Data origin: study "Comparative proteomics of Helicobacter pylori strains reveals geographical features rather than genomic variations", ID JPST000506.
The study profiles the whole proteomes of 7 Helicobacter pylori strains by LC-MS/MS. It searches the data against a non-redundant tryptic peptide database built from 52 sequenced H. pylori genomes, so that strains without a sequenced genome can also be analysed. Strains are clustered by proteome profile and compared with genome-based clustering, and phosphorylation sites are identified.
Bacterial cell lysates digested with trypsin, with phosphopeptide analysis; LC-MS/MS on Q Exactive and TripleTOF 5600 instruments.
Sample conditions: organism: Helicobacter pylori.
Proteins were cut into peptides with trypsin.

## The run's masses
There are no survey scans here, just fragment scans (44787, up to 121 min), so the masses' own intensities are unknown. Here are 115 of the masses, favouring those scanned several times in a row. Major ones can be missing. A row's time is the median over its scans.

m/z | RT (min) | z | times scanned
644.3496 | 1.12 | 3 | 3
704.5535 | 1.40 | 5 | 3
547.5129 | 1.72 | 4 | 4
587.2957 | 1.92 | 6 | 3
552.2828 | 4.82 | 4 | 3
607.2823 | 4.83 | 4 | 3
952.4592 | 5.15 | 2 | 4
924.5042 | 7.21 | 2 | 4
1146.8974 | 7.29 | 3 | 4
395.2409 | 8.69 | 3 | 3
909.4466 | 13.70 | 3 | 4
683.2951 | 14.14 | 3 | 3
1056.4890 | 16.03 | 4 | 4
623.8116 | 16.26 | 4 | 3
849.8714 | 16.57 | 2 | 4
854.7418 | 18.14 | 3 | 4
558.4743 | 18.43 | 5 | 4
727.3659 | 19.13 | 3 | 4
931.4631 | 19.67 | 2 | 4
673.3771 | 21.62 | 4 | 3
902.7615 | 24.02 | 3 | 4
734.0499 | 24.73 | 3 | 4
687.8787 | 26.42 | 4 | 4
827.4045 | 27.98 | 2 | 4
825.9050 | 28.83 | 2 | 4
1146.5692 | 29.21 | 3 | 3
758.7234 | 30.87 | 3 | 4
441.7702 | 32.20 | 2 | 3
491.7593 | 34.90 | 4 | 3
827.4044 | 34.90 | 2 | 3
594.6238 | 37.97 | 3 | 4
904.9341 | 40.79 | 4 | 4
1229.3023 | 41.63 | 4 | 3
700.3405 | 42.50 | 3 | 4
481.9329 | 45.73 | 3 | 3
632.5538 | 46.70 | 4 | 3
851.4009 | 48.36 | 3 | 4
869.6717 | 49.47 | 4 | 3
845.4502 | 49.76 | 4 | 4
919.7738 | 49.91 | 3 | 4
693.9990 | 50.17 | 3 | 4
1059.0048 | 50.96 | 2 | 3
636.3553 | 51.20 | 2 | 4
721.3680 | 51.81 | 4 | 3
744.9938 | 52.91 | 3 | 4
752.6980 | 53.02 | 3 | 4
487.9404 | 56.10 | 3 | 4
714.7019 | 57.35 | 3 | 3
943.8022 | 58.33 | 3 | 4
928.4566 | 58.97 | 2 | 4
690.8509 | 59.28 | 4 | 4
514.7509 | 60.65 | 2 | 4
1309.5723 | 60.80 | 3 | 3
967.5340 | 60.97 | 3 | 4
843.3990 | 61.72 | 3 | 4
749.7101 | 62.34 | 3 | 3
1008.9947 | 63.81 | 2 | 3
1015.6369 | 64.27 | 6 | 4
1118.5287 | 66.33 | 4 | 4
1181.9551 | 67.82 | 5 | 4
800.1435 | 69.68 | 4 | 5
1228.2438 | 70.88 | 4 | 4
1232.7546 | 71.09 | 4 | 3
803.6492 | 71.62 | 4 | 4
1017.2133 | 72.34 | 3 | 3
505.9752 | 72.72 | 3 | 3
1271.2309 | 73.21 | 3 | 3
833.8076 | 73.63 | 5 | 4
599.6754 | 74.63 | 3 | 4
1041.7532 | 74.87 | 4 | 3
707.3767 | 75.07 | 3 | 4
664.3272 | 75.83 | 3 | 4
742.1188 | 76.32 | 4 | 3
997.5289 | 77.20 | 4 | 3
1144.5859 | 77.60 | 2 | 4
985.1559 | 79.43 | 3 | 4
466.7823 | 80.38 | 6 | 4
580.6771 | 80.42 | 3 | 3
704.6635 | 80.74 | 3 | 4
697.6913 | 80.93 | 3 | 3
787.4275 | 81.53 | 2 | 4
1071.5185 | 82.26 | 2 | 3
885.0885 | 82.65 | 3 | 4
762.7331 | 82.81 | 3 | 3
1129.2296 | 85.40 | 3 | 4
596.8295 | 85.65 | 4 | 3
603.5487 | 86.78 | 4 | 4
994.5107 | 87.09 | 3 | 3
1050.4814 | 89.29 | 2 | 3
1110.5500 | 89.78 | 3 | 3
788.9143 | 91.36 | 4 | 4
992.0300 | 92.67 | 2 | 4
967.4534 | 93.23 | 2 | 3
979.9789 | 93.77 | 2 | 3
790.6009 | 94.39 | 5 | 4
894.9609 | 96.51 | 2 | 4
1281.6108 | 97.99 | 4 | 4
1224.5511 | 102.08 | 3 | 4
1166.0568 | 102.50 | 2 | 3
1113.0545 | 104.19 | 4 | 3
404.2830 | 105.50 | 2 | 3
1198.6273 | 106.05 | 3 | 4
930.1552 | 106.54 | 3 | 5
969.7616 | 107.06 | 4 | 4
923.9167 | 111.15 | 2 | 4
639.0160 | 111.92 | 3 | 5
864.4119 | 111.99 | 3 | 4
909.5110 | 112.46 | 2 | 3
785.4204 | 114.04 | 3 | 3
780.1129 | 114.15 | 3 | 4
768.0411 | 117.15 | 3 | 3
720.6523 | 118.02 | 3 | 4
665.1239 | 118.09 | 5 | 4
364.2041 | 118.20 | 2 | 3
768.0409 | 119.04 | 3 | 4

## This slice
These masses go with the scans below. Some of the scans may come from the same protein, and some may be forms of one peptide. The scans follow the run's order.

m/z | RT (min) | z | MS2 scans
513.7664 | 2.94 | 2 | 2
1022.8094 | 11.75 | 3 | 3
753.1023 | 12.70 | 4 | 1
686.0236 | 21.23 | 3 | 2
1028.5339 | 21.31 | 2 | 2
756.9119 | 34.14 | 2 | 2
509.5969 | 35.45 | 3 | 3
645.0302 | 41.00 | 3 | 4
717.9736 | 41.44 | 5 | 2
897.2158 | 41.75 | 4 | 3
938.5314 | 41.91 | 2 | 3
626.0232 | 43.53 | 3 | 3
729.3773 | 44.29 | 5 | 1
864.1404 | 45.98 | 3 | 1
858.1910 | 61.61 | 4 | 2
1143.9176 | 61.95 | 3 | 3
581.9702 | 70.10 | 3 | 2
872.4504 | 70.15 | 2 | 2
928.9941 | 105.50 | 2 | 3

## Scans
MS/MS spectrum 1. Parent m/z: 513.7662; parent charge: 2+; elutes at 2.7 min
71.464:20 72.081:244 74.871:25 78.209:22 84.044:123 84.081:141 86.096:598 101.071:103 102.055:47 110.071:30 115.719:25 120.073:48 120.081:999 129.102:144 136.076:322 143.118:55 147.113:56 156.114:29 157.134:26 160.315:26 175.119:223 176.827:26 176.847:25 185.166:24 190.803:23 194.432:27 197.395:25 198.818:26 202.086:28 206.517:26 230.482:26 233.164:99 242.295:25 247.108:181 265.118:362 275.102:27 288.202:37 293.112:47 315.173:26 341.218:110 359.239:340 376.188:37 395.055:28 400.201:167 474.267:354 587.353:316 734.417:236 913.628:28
Assignments: {"imm. E-H2O": 84.044, "imm. L/I": 86.096, "a1": 102.055, "imm. F": 120.081, "imm. Y": 136.076, "y1": 175.119, "a2": 265.118, "b2-H2O": 275.102, "y2": 288.202, "b2": 293.112, "y3": 359.239, "int. FLD": 376.188, "y4": 474.267, "y5": 587.353, "y6": 734.417}
Call: EYFLDALR
Confidence: near certain, 99%
From: Acetyl-coenzyme A carboxylase carboxyl transferase subunit alpha (accA, O25283)

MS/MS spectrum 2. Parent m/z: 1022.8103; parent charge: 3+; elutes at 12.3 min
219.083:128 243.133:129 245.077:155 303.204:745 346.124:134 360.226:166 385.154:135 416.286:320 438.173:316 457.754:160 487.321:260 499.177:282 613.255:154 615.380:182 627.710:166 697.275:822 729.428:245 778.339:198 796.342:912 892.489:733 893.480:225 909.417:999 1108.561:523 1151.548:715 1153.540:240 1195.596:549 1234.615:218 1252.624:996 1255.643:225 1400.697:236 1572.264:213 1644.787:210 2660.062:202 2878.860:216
Assignments: {"int. LE": 243.133, "int. DE": 245.077, "y3": 303.204, "int. TDE": 346.124, "y4": 416.286, "b3": 438.173, "y5": 487.321, "y6": 615.380, "b5": 697.275, "y7": 729.428, "b6-H2O": 778.339, "b6": 796.342, "y8": 892.489, "y8 iso1": 893.480, "b7": 909.417, "y10": 1108.561, "b9": 1151.548, "y11": 1195.596, "y12-H2O": 1234.615, "y12": 1252.624}
Call: ENH(cam)MQVLLEGNTDEFGSSEYNQALGVK
Confidence: toss-up, 40%
Could also be: (cam)-ENHMQVLLEGNTDEFGSSEYNQALGVK [long shot, 25%]; E(cam)NHMQVLLEGNTDEFGSSEYNQALGVK [long shot, 5%]
Localization is not certain.
From: Outer membrane protein Omp18 (HK440_06255, A0A2T6R3Y4), if the peptide is right

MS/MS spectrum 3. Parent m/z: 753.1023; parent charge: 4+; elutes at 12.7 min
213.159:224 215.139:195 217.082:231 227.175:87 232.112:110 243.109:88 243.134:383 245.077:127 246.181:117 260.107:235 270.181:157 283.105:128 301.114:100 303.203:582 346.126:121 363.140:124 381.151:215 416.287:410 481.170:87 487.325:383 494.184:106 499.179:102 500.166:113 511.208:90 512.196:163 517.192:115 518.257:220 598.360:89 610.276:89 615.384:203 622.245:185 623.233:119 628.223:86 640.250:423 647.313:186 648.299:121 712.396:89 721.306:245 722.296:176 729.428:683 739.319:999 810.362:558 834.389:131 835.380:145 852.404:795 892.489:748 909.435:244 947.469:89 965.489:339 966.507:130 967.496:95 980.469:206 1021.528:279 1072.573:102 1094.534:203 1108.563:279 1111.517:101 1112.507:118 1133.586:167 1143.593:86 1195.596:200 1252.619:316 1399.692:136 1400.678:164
Assignments: {"int. LE-CO": 215.139, "int. TD": 217.082, "int. LL": 227.175, "int. MQ-CO": 232.112, "int. NQ": 243.109, "int. LE": 243.134, "int. DE": 245.077, "y2": 246.181, "int. MQ": 260.107, "int. EGN-H2O": 283.105, "int. EGN": 301.114, "y3": 303.203, "int. TDE": 346.126, "b3-H2O": 363.140, "b3": 381.151, "y4": 416.287, "y5": 487.325, "b4-H2O": 494.184, "int. NHMQ": 511.208, "b4": 512.196, "y6-NH3": 598.360, "y6": 615.384, "b5-H2O": 622.245, "b5": 640.250, "y7-NH3": 712.396, "b6-H2O": 721.306, "b6-NH3": 722.296, "y7": 729.428, "b6": 739.319, "b7-H2O": 834.389, "b7-NH3": 835.380, "b7": 852.404, "y8": 892.489, "b8-H2O": 947.469, "b8": 965.489, "b8 iso1": 966.507, "b8 iso2": 967.496, "y9": 1021.528, "b9": 1094.534, "y10": 1108.563, "y11": 1195.596, "y12": 1252.619, "y13": 1399.692, "y13 iso1": 1400.678}
Call: ENHMQVLLEGNTDEFGSSEYNQALGVK
Confidence: near certain, 99%
From: Outer membrane protein Omp18 (HK440_06255, A0A2T6R3Y4)
Probably mixed in: VIGIDLGTTNSAMAVYEGNEAK, 3+, precursor 751.71. Ions: b2 213.159, b3 270.181, y5 518.257, y7 810.362, y8 909.435, y9 980.469, y10 1111.517

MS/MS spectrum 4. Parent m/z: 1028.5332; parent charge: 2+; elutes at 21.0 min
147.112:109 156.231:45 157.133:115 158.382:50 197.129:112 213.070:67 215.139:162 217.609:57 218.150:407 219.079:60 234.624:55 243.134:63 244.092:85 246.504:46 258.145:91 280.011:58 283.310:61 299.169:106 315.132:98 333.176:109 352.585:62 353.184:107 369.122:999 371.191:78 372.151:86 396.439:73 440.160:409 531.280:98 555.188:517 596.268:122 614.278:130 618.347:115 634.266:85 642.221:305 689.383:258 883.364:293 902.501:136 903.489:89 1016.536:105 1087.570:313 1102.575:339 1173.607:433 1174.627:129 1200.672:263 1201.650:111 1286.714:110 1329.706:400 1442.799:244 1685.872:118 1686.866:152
Assignments: {"y1": 147.112, "a2": 215.139, "y2": 218.150, "b2": 243.134, "y3": 333.176, "b3-H2O": 353.184, "b3": 371.191, "int. QNE": 372.151, "b5-H2O": 596.268, "b5": 614.278, "y6": 634.266, "y9": 1016.536, "y10": 1087.570, "y11": 1200.672, "y12": 1329.706, "y13": 1442.799, "y15": 1685.872, "y15 iso1": 1686.866}
Call: EIQNEIELALIRGDEDAK
Confidence: near certain, 99%
From: Acetyl-coenzyme A carboxylase carboxyl transferase subunit alpha (accA, O25283)

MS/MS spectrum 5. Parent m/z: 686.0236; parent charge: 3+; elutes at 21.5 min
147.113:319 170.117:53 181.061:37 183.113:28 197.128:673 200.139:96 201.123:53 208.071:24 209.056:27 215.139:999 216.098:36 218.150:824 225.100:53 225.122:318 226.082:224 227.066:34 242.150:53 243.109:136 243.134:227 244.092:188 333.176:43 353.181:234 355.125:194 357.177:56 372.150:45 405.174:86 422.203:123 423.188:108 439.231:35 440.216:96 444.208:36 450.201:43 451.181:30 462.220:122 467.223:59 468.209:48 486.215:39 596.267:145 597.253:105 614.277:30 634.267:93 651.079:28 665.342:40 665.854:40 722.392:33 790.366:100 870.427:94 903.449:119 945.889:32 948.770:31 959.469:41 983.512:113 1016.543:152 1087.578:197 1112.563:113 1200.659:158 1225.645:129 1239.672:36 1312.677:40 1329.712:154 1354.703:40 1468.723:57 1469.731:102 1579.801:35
The same neutral mass as scan 4, at another charge and at about the same time. Shared peaks include that scan's y1, y2, y3, y6, y9, y10, y11 and y12.
Assignments: {"y1": 147.113, "y2-H2O": 200.139, "y2-NH3": 201.123, "a2": 215.139, "int. NE-CO": 216.098, "y2": 218.150, "b2-H2O": 225.122, "int. NE-H2O": 226.082, "int. IQ": 242.150, "int. QN": 243.109, "b2": 243.134, "int. NE": 244.092, "y3": 333.176, "b3-H2O": 353.181, "int. NEI": 357.177, "int. QNE": 372.150, "y4-H2O": 444.208, "y4": 462.220, "b4-H2O": 467.223, "b4-NH3": 468.209, "int. NEIE": 486.215, "b5-H2O": 596.267, "b5-NH3": 597.253, "b5": 614.277, "y6": 634.267, "y7": 790.366, "y8": 903.449, "y9": 1016.543, "y10": 1087.578, "y11": 1200.659, "y12-NH3": 1312.677, "y12": 1329.712}
Call: EIQNEIELALIRGDEDAK
Confidence: near certain, 99%
From: Acetyl-coenzyme A carboxylase carboxyl transferase subunit alpha (accA, O25283)

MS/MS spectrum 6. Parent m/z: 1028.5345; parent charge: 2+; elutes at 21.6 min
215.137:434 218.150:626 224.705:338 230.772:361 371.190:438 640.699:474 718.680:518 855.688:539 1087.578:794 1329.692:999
The same precursor as scan 4. Shared peaks include scan 4's b3, y2, y10 and y12.
Assignments: {"a2": 215.137, "y2": 218.150, "b3": 371.190, "y10": 1087.578, "y12": 1329.692}
Call: EIQNEIELALIRGDEDAK
Confidence: toss-up, 60%
From: Acetyl-coenzyme A carboxylase carboxyl transferase subunit alpha (accA, O25283), if the peptide is right

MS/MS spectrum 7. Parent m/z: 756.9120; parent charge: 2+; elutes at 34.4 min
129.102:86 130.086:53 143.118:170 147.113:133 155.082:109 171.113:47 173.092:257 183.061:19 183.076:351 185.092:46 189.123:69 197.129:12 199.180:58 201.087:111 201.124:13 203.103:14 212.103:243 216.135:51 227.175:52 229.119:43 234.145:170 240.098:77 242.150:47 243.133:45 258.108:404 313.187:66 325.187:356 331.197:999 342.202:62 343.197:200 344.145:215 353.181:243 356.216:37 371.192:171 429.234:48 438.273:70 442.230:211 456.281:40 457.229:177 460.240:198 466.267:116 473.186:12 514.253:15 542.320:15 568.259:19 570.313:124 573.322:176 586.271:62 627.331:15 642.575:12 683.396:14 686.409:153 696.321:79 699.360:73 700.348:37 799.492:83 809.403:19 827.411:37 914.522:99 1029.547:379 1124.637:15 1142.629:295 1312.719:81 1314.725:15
Assignments: {"y1-H2O": 129.102, "y1-NH3": 130.086, "int. GL-CO": 143.118, "y1": 147.113, "int. GL": 171.113, "a2": 173.092, "b2-H2O": 183.076, "int. PS": 185.092, "int. LI-CO": 199.180, "b2": 201.087, "int. ID-CO": 201.124, "y2-H2O": 216.135, "int. LI": 227.175, "int. ID": 229.119, "y2": 234.145, "b3-H2O": 240.098, "int. AGL": 242.150, "int. LE": 243.133, "b3": 258.108, "y3-H2O": 313.187, "y3": 331.197, "int. LID": 342.202, "a4": 343.197, "int. IDD": 344.145, "b4-H2O": 353.181, "int. ILE": 356.216, "b4": 371.192, "y4-H2O": 442.230, "int. LIDD": 457.229, "y4": 460.240, "b5-H2O": 466.267, "y5": 573.322, "y6": 686.409, "b7-H2O": 696.321, "y7": 799.492, "b8-H2O": 809.403, "b8": 827.411, "y8": 914.522, "y9": 1029.547, "y10": 1142.629}
Call: EAGLIDDIILEPSK
Confidence: near certain, 99%
From: Acetyl-coenzyme A carboxylase carboxyl transferase subunit alpha (accA, O25283)

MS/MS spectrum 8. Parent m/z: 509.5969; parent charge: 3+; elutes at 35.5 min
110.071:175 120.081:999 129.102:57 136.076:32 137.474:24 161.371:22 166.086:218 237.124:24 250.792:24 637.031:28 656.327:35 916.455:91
Assignments: {"imm. H": 110.071, "imm. F": 120.081, "y1": 166.086, "y2": 237.124, "b6-H2O": 656.327, "b8": 916.455}
Call: HHQIGTLELNFAF
Confidence: very likely, 90%
From: Lipid A deacylase LpxR family protein (EC547_00070, A0AB37V1S1)

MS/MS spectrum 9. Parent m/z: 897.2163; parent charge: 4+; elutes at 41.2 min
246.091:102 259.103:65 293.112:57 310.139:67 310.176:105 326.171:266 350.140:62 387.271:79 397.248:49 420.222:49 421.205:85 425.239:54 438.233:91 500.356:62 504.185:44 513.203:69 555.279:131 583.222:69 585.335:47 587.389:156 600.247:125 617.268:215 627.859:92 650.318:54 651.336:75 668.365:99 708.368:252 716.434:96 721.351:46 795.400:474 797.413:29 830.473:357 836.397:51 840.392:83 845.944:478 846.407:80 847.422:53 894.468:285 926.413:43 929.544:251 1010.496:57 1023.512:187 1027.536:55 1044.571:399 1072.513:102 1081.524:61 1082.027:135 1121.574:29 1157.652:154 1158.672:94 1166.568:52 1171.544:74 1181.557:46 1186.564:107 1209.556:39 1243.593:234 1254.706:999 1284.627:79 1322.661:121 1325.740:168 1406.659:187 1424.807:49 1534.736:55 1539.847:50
Assignments: {"int. LPD": 326.171, "int. PDH": 350.140, "y3": 387.271, "int. PLDV": 425.239, "y4": 500.356, "int. PDHY": 513.203, "b5": 585.335, "y5": 587.389, "y11++": 627.859, "y6": 716.434, "b18+++": 721.351, "y7": 830.473, "b14++": 836.397, "b7": 846.407, "b7 iso1": 847.422, "y8": 929.544, "y9-NH3": 1027.536, "y9": 1044.571, "b9": 1072.513, "b18++": 1081.524, "b18++ iso1": 1082.027, "y10": 1157.652, "y10 iso1": 1158.672, "b20++": 1166.568, "b10": 1209.556, "y11": 1254.706, "b11": 1322.661, "y12": 1325.740, "y13": 1424.807, "b13": 1534.736, "y14": 1539.847}
Call: RISVEC(cam)TPEHLPDHYLVDVAPLDVNESILVR
Confidence: near certain, 99%
From: Large ribosomal subunit protein bL25 (rplY, A0A1V3B3I8)
Probably mixed in: NMSGNLPETINIYGYEVSGNVQYK, 3+, precursor 897.43. Ions: b2 246.091, y2 310.176, y3 438.233, b5 504.185, b6 617.268, y6 708.368, y7 795.400, y8 894.468, y9 1023.512, b11 1171.544, y10 1186.564, y11 1243.593, b12 1284.627, y12 1406.659

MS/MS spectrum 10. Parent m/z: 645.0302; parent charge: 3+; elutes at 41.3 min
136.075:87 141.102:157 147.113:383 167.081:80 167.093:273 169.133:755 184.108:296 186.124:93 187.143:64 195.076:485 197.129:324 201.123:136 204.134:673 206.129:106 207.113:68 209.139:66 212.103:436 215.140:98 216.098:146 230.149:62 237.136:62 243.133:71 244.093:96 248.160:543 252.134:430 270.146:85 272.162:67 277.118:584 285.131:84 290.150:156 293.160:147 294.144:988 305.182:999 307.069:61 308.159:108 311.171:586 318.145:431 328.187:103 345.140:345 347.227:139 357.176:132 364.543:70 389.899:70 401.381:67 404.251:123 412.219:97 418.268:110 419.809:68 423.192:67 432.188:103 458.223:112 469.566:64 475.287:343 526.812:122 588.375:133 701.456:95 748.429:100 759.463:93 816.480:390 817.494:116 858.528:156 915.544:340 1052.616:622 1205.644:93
Assignments: none
Call: not identified

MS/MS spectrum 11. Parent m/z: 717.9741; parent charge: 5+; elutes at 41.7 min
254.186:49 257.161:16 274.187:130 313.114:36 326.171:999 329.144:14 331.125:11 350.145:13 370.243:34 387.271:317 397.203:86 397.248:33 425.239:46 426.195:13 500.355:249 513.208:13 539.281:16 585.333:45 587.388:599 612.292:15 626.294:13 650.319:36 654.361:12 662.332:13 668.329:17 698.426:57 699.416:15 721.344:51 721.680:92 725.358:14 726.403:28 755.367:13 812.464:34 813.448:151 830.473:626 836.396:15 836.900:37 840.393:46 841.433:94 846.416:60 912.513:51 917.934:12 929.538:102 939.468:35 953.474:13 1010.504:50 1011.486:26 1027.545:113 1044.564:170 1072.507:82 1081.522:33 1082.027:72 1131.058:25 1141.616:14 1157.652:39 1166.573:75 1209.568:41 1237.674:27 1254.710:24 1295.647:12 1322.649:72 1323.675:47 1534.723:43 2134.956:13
The same neutral mass as scan 9, at another charge and at about the same time. Shared peaks include that scan's y3, y4, y5, y7, y8, y9, y10 and y11.
Assignments: {"y2-NH3": 257.161, "y2": 274.187, "int. NES-H2O": 313.114, "int. LPD": 326.171, "int. DVN": 329.144, "int. NES": 331.125, "int. PDH": 350.145, "y3-NH3": 370.243, "y3": 387.271, "int. APLD": 397.203, "int. PLDV": 425.239, "y4": 500.355, "int. PDHY": 513.208, "int. PLDVN": 539.281, "b5": 585.333, "y5": 587.388, "b15+++": 612.292, "int. PDHYL": 626.294, "y12-H2O++": 654.361, "int. PLDVNE": 668.329, "y6-H2O": 698.426, "b18+++": 721.344, "b18+++ iso1": 721.680, "int. PDHYLV": 725.358, "y7-H2O": 812.464, "y7-NH3": 813.448, "y7": 830.473, "b14++": 836.396, "b7": 846.416, "y8-NH3": 912.513, "b15++": 917.934, "y8": 929.538, "y9-NH3": 1027.545, "y9": 1044.564, "b9": 1072.507, "b18++": 1081.522, "b18++ iso1": 1082.027, "b19++": 1131.058, "y10": 1157.652, "b20++": 1166.573, "b10": 1209.568, "y11-NH3": 1237.674, "y11": 1254.710, "b11": 1322.649, "b13": 1534.723}
Call: RISVEC(cam)TPEHLPDHYLVDVAPLDVNESILVR
Confidence: near certain, 99%
From: Large ribosomal subunit protein bL25 (rplY, A0A1V3B3I8)

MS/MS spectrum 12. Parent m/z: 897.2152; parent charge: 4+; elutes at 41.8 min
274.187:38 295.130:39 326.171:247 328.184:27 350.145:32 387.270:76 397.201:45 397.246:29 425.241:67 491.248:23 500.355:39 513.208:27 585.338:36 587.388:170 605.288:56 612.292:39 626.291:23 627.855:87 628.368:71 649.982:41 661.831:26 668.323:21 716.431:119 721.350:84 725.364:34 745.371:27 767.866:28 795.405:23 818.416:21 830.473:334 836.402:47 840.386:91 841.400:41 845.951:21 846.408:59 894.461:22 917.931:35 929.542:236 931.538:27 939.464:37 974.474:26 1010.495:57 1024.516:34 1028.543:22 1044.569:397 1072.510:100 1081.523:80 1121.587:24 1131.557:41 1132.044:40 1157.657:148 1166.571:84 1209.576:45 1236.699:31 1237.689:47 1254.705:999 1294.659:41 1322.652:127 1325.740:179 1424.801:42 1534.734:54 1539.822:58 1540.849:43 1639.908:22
The same neutral mass as scan 11, at another charge and at about the same time. Recurring here: that scan's y3, y4, y5, y7, y8, y9, y10 and y11.
Assignments: {"y2": 274.187, "int. LPD": 326.171, "int. LVD": 328.184, "int. PDH": 350.145, "y3": 387.270, "int. PLDV": 425.241, "int. YLVD": 491.248, "y4": 500.355, "int. PDHY": 513.208, "b5": 585.338, "y5": 587.388, "b10++": 605.288, "b15+++": 612.292, "int. PDHYL": 626.291, "y11++": 627.855, "b16+++": 649.982, "b11++": 661.831, "int. PLDVNE": 668.323, "y6": 716.431, "b18+++": 721.350, "int. PDHYLV": 725.364, "b6": 745.371, "b13++": 767.866, "a7": 818.416, "y7": 830.473, "b14++": 836.402, "b7": 846.408, "b15++": 917.931, "y8": 929.542, "b16++": 974.474, "y9": 1044.569, "b9": 1072.510, "b18++": 1081.523, "y10": 1157.657, "b20++": 1166.571, "b10": 1209.576, "y11-H2O": 1236.699, "y11-NH3": 1237.689, "y11": 1254.705, "a11": 1294.659, "b11": 1322.652, "y12": 1325.740, "y13": 1424.801, "b13": 1534.734, "y14": 1539.822, "y14 iso1": 1540.849}
Call: RISVEC(cam)TPEHLPDHYLVDVAPLDVNESILVR
Confidence: near certain, 99%
From: Large ribosomal subunit protein bL25 (rplY, A0A1V3B3I8)

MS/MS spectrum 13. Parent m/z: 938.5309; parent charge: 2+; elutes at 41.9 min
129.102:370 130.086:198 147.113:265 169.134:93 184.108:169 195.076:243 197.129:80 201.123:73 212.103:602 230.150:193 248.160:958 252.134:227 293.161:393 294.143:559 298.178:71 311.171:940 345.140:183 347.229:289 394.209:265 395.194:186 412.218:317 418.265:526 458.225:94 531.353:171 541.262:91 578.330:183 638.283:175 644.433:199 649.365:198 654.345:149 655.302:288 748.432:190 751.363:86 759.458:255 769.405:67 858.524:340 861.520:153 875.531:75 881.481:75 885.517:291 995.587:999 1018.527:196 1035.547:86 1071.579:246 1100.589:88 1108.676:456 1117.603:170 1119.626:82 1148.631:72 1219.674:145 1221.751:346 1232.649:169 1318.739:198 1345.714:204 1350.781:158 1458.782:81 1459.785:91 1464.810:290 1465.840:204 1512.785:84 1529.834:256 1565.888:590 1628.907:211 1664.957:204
Assignments: {"y1-H2O": 129.102, "y1-NH3": 130.086, "y1": 147.113, "int. PV-CO": 169.134, "a2": 184.108, "b2-NH3": 195.076, "int. PV": 197.129, "int. VT": 201.123, "b2": 212.103, "y2-H2O": 230.150, "y2": 248.160, "b3-H2O": 293.161, "b3-NH3": 294.143, "int. PVT": 298.178, "b3": 311.171, "int. TNE": 345.140, "y3": 347.229, "b4-H2O": 394.209, "b4-NH3": 395.194, "b4": 412.218, "y4": 418.265, "int. TNEL": 458.225, "y5": 531.353, "int. PVTNE": 541.262, "b6-NH3": 638.283, "y6": 644.433, "int. PVTNEL": 654.345, "b6": 655.302, "b7-NH3": 751.363, "y7": 759.458, "y8": 858.524, "b8": 881.481, "y9": 995.587, "b9": 1018.527, "b10-NH3": 1100.589, "y10": 1108.676, "b10": 1117.603, "y11": 1221.751, "b12": 1345.714, "y12": 1350.781, "b13": 1458.782, "b13 iso1": 1459.785, "b14-NH3": 1512.785, "b14": 1529.834, "y14": 1565.888, "b15": 1628.907, "y15": 1664.957}
Call: NPVTNELIHVDLLAVTK
Confidence: near certain, 99%
From: Large ribosomal subunit protein bL25 (rplY, A0A1V3B3I8)

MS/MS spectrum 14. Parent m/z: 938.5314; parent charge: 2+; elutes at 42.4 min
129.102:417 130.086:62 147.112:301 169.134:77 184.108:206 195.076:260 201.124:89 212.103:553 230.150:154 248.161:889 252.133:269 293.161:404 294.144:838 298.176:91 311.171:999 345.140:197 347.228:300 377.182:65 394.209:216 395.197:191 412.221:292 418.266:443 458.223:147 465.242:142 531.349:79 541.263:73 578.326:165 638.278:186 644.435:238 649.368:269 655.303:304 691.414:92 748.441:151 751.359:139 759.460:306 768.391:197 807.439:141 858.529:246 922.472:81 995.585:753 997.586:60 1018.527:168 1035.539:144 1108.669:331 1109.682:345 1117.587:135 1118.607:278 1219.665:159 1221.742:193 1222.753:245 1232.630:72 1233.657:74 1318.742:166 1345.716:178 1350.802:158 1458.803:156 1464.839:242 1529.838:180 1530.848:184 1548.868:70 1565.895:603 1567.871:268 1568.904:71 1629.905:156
Same precursor as scan 13. Recurring here: scan 13's y6, y7, y8, y9, y10, y11, y12 and y14.
Assignments: {"y1-H2O": 129.102, "y1-NH3": 130.086, "y1": 147.112, "a2": 184.108, "b2-NH3": 195.076, "int. VT": 201.124, "b2": 212.103, "y2-H2O": 230.150, "y2": 248.161, "b3-H2O": 293.161, "b3-NH3": 294.144, "int. PVT": 298.176, "b3": 311.171, "int. TNE": 345.140, "y3": 347.228, "b4-H2O": 394.209, "b4-NH3": 395.197, "b4": 412.221, "y4": 418.266, "int. TNEL": 458.223, "int. IHVD": 465.242, "y5": 531.349, "int. PVTNE": 541.263, "b6-NH3": 638.278, "y6": 644.435, "b6": 655.303, "b7-NH3": 751.359, "y7": 759.460, "b7": 768.391, "y8": 858.529, "y9": 995.585, "b9": 1018.527, "y10": 1108.669, "y10 iso1": 1109.682, "b10": 1117.587, "y11": 1221.742, "y11 iso1": 1222.753, "b11": 1232.630, "b12": 1345.716, "y12": 1350.802, "b13": 1458.803, "y13": 1464.839, "b14": 1529.838, "b14 iso1": 1530.848, "y14-NH3": 1548.868, "y14": 1565.895}
Call: NPVTNELIHVDLLAVTK
Confidence: near certain, 99%
From: Large ribosomal subunit protein bL25 (rplY, A0A1V3B3I8)

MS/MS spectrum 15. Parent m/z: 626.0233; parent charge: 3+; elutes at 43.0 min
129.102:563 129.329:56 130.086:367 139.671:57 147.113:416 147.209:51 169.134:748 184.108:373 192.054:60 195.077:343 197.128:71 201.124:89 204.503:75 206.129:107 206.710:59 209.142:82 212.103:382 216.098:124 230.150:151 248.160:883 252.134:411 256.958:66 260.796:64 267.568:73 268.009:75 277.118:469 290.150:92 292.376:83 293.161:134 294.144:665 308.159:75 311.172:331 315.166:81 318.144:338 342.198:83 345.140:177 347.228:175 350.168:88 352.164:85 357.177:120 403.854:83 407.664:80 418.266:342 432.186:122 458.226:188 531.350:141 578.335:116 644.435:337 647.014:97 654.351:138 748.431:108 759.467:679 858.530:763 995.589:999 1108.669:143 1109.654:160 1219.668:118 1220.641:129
The same neutral mass as scan 14, at another charge. The peaks in common include scan 14's y3, y4, y5, y6, y7, y8, y9 and y10.
Assignments: {"y1-H2O": 129.102, "y1-NH3": 130.086, "y1": 147.113, "int. PV-CO": 169.134, "a2": 184.108, "b2-NH3": 195.077, "int. PV": 197.128, "y4-NH3++": 201.124, "b2": 212.103, "int. TN": 216.098, "y2-H2O": 230.150, "y2": 248.160, "b3-H2O": 293.161, "b3-NH3": 294.144, "b3": 311.172, "int. VTN": 315.166, "int. DLL": 342.198, "int. TNE": 345.140, "y3": 347.228, "int. HVD": 352.164, "int. NEL": 357.177, "y4": 418.266, "int. TNEL": 458.226, "y5": 531.350, "y6": 644.435, "int. PVTNEL": 654.351, "y7": 759.467, "y8": 858.530, "y9": 995.589, "y10": 1108.669, "y10 iso1": 1109.654}
Call: NPVTNELIHVDLLAVTK
Confidence: near certain, 99%
From: Large ribosomal subunit protein bL25 (rplY, A0A1V3B3I8)

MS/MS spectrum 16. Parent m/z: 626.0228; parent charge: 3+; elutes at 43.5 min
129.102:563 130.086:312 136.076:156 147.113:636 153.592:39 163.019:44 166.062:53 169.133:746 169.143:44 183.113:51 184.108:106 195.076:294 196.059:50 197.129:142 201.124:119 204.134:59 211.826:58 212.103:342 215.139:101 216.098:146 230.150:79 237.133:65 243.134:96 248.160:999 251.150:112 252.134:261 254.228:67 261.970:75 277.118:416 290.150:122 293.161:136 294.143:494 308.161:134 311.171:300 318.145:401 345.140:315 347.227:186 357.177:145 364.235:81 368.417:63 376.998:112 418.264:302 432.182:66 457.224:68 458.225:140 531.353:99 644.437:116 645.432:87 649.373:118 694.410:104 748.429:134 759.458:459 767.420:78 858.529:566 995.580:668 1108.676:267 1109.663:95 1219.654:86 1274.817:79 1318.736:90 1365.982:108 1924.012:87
The same neutral mass as scan 13, at another charge, but 2 min later. The peaks in common include scan 13's y3, y4, y5, y6, y7, y8, y9 and y10.
Assignments: {"y1-H2O": 129.102, "y1-NH3": 130.086, "y1": 147.113, "int. PV-CO": 169.133, "a2": 184.108, "b2-NH3": 195.076, "int. PV": 197.129, "y4-NH3++": 201.124, "b2": 212.103, "int. EL-CO": 215.139, "int. TN": 216.098, "y2-H2O": 230.150, "int. HV": 237.133, "int. EL": 243.134, "y2": 248.160, "int. IH": 251.150, "b3-H2O": 293.161, "b3-NH3": 294.143, "b3": 311.171, "int. TNE": 345.140, "y3": 347.227, "int. NEL": 357.177, "int. LIH": 364.235, "y4": 418.264, "int. TNEL": 458.225, "y5": 531.353, "y6": 644.437, "y6 iso1": 645.432, "y7": 759.458, "y8": 858.529, "y9": 995.580, "y10": 1108.676, "y10 iso1": 1109.663}
Call: NPVTNELIHVDLLAVTK
Confidence: near certain, 99%
From: Large ribosomal subunit protein bL25 (rplY, A0A1V3B3I8)

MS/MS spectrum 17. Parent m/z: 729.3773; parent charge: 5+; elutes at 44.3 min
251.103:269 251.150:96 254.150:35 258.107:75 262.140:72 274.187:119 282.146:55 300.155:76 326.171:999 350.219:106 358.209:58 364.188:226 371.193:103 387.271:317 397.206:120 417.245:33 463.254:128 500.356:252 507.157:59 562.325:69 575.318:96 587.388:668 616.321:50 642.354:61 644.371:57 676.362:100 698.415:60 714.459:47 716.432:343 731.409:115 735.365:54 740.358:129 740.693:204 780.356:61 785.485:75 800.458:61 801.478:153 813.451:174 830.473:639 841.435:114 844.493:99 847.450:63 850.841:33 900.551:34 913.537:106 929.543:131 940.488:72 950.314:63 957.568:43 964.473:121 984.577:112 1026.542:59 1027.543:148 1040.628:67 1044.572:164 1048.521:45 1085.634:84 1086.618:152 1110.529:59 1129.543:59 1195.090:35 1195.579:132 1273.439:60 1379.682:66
Assignments: {"int. HL": 251.150, "y2": 274.187, "int. LPD": 326.171, "y3": 387.271, "int. APLD": 397.206, "y4": 500.356, "y5": 587.388, "b5": 642.354, "y6-H2O": 698.415, "y6": 716.432, "b18+++": 740.358, "b18+++ iso1": 740.693, "y7-NH3": 813.451, "y7": 830.473, "y8": 929.543, "y9-NH3": 1027.543, "y9": 1044.572, "b27+++": 1048.521, "b9": 1129.543, "b20++": 1195.090, "b11": 1379.682}
Call: (cam)-RISVEC(cam)TPEHLPDHYLVDVAPLDVNESILVR
Confidence: long shot, 35%
From: Large ribosomal subunit protein bL25 (rplY, A0A1V3B3I8), if the peptide is right

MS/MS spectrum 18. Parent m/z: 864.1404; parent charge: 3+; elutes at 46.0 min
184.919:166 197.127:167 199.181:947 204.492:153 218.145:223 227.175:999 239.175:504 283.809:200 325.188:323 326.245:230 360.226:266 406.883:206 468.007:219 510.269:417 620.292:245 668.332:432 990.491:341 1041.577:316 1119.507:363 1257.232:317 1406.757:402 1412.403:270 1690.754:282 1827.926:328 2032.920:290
Assignments: none
Call: none found

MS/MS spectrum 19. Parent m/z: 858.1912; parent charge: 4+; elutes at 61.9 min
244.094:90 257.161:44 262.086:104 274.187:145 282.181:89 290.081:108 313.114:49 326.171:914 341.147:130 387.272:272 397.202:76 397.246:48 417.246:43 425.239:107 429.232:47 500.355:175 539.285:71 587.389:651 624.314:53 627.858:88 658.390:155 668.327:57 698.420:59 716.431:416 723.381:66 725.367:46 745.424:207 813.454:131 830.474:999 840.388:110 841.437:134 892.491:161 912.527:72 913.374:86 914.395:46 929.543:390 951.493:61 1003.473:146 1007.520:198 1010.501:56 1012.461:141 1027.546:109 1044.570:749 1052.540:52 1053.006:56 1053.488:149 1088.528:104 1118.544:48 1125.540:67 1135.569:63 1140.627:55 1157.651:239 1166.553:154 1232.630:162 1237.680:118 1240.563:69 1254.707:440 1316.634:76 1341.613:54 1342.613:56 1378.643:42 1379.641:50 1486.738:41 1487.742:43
Relative to scan 12, the neutral mass is about 156.10 Da lighter. The peaks in common include scan 12's y5, y6, y7, y8, y9, y10, y11 and y11++. Moved by the same mass, divided by the ion's charge: scan 12's b5 to 429.232 (b4 here), b11 to 1166.553 (b10 here), b13 to 1378.643 (b12 here), b18++ to 1003.473 (b17++ here), b20++ to 1088.528 (b19++ here).
Assignments: {"int. NE": 244.094, "y2-NH3": 257.161, "int. C(cam)T": 262.086, "y2": 274.187, "b3-H2O": 282.181, "int. LPD": 326.171, "y3": 387.272, "int. PLDV": 425.239, "b4": 429.232, "y4": 500.355, "int. PLDVN": 539.285, "y5": 587.389, "y11++": 627.858, "int. PLDVNE": 668.327, "y6-H2O": 698.420, "y6": 716.431, "int. PDHYLV": 725.367, "y7-NH3": 813.454, "y7": 830.474, "y8": 929.543, "b17++": 1003.473, "y9-NH3": 1027.546, "y9": 1044.570, "b18++": 1053.006, "b19++": 1088.528, "y10-NH3": 1140.627, "y10": 1157.651, "b10": 1166.553, "y11-NH3": 1237.680, "y11": 1254.707, "b12": 1378.643, "b12 iso1": 1379.641}
Call: ISVEC(cam)TPEHLPDHYLVDVAPLDVNESILVR
Confidence: near certain, 99%
From: Large ribosomal subunit protein bL25 (rplY, A0A1V3B3I8)
Probably mixed in: C(cam)EPFEHLVIDTPQDFSGAIIER, 3+, precursor 858.42. Ions: b2 290.081, y3 417.246, y6 658.390, y7 745.424, y8 892.491, y9 1007.520, b8 1012.461, b9 1125.540, y10 1135.569, y11 1232.630, b10 1240.563, b11 1341.613

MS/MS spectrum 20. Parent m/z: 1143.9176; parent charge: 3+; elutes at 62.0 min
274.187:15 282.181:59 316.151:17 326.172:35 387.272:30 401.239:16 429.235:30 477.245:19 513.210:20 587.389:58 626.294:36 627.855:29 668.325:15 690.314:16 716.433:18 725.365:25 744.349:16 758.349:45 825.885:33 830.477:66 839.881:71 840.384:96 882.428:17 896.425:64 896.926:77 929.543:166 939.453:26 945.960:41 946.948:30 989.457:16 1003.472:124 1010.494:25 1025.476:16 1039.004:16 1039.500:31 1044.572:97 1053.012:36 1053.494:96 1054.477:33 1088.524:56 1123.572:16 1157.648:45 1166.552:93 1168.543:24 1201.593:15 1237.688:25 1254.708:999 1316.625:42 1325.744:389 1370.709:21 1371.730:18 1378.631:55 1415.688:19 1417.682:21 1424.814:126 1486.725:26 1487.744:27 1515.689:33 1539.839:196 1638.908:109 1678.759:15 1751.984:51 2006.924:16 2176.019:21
The same neutral mass as scan 19, in a different charge state and at about the same time. The peaks in common include scan 19's y5, y6, y7, y8, y9, y10, y11 and y11++.
Assignments: {"y2": 274.187, "b3-H2O": 282.181, "int. SVE": 316.151, "int. LPD": 326.172, "y3": 387.272, "a4": 401.239, "b4": 429.235, "int. PEHL": 477.245, "int. PDHY": 513.210, "y5": 587.389, "int. PDHYL": 626.294, "y11++": 627.855, "int. PLDVNE": 668.325, "b6": 690.314, "y6": 716.433, "int. PDHYLV": 725.365, "b13++": 758.349, "y7": 830.477, "b14++": 839.881, "b14++ iso1": 840.384, "b15++": 896.425, "b15++ iso1": 896.926, "y8": 929.543, "b16++": 945.960, "b17++": 1003.472, "y9": 1044.572, "b18++": 1053.012, "b19++": 1088.524, "y10": 1157.648, "b10": 1166.552, "y11-NH3": 1237.688, "y11": 1254.708, "y12": 1325.744, "y24++": 1370.709, "b12": 1378.631, "y13": 1424.814, "b13": 1515.689, "y14": 1539.839, "y15": 1638.908, "b14": 1678.759, "y16": 1751.984}
Call: ISVEC(cam)TPEHLPDHYLVDVAPLDVNESILVR
Confidence: near certain, 99%
From: Large ribosomal subunit protein bL25 (rplY, A0A1V3B3I8)

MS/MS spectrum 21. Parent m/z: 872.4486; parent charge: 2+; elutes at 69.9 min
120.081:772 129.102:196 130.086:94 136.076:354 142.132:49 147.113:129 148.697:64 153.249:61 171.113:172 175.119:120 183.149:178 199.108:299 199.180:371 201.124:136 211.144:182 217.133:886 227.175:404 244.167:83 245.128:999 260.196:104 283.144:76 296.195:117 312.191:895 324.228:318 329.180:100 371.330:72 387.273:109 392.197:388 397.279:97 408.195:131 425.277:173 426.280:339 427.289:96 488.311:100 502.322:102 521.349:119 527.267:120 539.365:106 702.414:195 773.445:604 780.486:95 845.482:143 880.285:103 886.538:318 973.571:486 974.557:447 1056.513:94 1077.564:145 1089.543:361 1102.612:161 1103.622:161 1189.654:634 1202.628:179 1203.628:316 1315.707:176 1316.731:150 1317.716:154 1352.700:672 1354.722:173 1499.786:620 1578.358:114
Assignments: {"imm. F": 120.081, "imm. Y": 136.076, "y1": 175.119, "int. SL": 201.124, "a2": 217.133, "b2": 245.128, "y3": 387.273, "b3": 392.197, "int. PFY": 408.195, "y6": 702.414, "y7": 773.445, "y8": 886.538, "y9": 973.571, "y10": 1102.612, "y10 iso1": 1103.622, "y11": 1189.654, "y12": 1352.700, "y13": 1499.786}
Call: FPFYSESLASVEVLR
Confidence: near certain, 99%
From: Large ribosomal subunit protein bL19 (rplS, A0A1V3BI43)

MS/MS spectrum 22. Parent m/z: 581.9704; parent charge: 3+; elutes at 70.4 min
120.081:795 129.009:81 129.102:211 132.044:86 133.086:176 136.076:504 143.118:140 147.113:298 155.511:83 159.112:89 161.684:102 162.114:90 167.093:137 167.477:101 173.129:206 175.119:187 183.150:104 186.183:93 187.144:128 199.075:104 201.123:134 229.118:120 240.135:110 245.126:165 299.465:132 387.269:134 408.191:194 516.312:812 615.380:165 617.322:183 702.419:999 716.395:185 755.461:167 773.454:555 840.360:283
The same neutral mass as scan 21, at another charge and at about the same time. Recurring here: scan 21's b2, y1, y3, y6 and y7.
Assignments: {"imm. F": 120.081, "imm. Y": 136.076, "int. SL-CO": 173.129, "y1": 175.119, "int. SL": 201.123, "int. VE": 229.118, "b2": 245.126, "y3": 387.269, "int. PFY": 408.191, "y4": 516.312, "y5": 615.380, "y6": 702.419, "y7": 773.454, "b7-H2O": 840.360}
Call: FPFYSESLASVEVLR
Confidence: near certain, 99%
From: Large ribosomal subunit protein bL19 (rplS, A0A1V3BI43)

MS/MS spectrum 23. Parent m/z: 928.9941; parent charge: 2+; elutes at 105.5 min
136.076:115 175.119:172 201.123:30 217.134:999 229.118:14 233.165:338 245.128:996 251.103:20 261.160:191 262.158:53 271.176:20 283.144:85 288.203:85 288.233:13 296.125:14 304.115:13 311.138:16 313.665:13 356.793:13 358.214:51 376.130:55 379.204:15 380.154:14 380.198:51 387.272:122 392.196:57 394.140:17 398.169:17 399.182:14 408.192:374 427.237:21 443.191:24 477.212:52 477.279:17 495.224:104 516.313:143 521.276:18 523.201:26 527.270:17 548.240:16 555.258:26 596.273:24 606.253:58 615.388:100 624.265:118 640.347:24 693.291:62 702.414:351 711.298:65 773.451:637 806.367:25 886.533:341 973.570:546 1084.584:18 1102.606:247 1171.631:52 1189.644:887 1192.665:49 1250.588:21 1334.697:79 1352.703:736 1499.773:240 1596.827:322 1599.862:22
Compared with scan 22, the neutral mass is about 113.08 Da heavier. Recurring here: that scan's y1, y3, y4, y5, y6 and y7. Shifted by that mass: scan 22's b2 to 358.214 (b3 here).
Assignments: {"imm. Y": 136.076, "y1": 175.119, "int. SL": 201.123, "int. FP-CO": 217.134, "int. VE": 229.118, "a2": 233.165, "int. FP": 245.128, "int. YS": 251.103, "b2": 261.160, "y2-NH3": 271.176, "int. FY-CO": 283.144, "y2": 288.203, "int. SES": 304.115, "int. FY": 311.138, "b3": 358.214, "y3": 387.272, "int. FPF": 392.196, "int. FYS": 398.169, "int. PFY": 408.192, "int. PFYS": 495.224, "y4": 516.313, "int. FPFY": 555.258, "y5": 615.388, "int. PFYSE": 624.265, "y6": 702.414, "int. PFYSES": 711.298, "y7": 773.451, "y8": 886.533, "y9": 973.570, "y10": 1102.606, "y11-H2O": 1171.631, "y11": 1189.644, "y12-H2O": 1334.697, "y12": 1352.703, "y13": 1499.773, "y14": 1596.827}
Call: IFPFYSESLASVEVLR
Confidence: near certain, 99%
From: Large ribosomal subunit protein bL19 (rplS, A0A1V3BI43)

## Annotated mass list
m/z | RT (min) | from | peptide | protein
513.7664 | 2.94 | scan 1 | EYFLDALR | accA
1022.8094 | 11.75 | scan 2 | ENH(cam)MQVLLEGNTDEFGSSEYNQALGVK (only a guess) | Outer membrane protein Omp18 (A0A2T6R3Y4), if the peptide is right
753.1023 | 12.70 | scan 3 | ENHMQVLLEGNTDEFGSSEYNQALGVK | Outer membrane protein Omp18 (A0A2T6R3Y4)
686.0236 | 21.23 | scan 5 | EIQNEIELALIRGDEDAK | accA
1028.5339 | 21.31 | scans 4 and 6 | EIQNEIELALIRGDEDAK | accA
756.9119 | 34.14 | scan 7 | EAGLIDDIILEPSK | accA
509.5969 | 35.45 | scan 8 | HHQIGTLELNFAF | Lipid A deacylase LpxR family protein (A0AB37V1S1)
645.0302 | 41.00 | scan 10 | no label | -
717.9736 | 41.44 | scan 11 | RISVEC(cam)TPEHLPDHYLVDVAPLDVNESILVR | rplY
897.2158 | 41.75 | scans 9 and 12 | RISVEC(cam)TPEHLPDHYLVDVAPLDVNESILVR | rplY
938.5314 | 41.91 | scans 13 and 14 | NPVTNELIHVDLLAVTK | rplY
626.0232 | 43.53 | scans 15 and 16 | NPVTNELIHVDLLAVTK | rplY
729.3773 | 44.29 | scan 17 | (cam)-RISVEC(cam)TPEHLPDHYLVDVAPLDVNESILVR (only a guess) | rplY, if the peptide is right
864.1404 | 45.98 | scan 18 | no label | -
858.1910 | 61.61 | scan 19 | ISVEC(cam)TPEHLPDHYLVDVAPLDVNESILVR | rplY
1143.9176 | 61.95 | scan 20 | ISVEC(cam)TPEHLPDHYLVDVAPLDVNESILVR | rplY
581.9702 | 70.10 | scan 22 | FPFYSESLASVEVLR | rplS
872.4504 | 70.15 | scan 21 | FPFYSESLASVEVLR | rplS
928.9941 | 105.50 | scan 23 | IFPFYSESLASVEVLR | rplS

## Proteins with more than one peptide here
- Scans 1, 4, 5 and 7: 3 peptides of Acetyl-coenzyme A carboxylase carboxyl transferase subunit alpha (accA, O25283). These scans cover residues 13-30, 250-263 and 278-285 of its 312 residues. Scan 6 may belong here too.
- Scans 9, 11, 12, 13, 14, 15, 16, 19 and 20: 3 peptides of Large ribosomal subunit protein bL25 (rplY, A0A1V3B3I8). These scans cover residues 76-92 and 123-153 of its 178 residues. Scan 17 may belong here too.
- Scans 21, 22 and 23: 2 peptides of Large ribosomal subunit protein bL19 (rplS, A0A1V3BI43). These scans cover residues 76-91 of its 118 residues.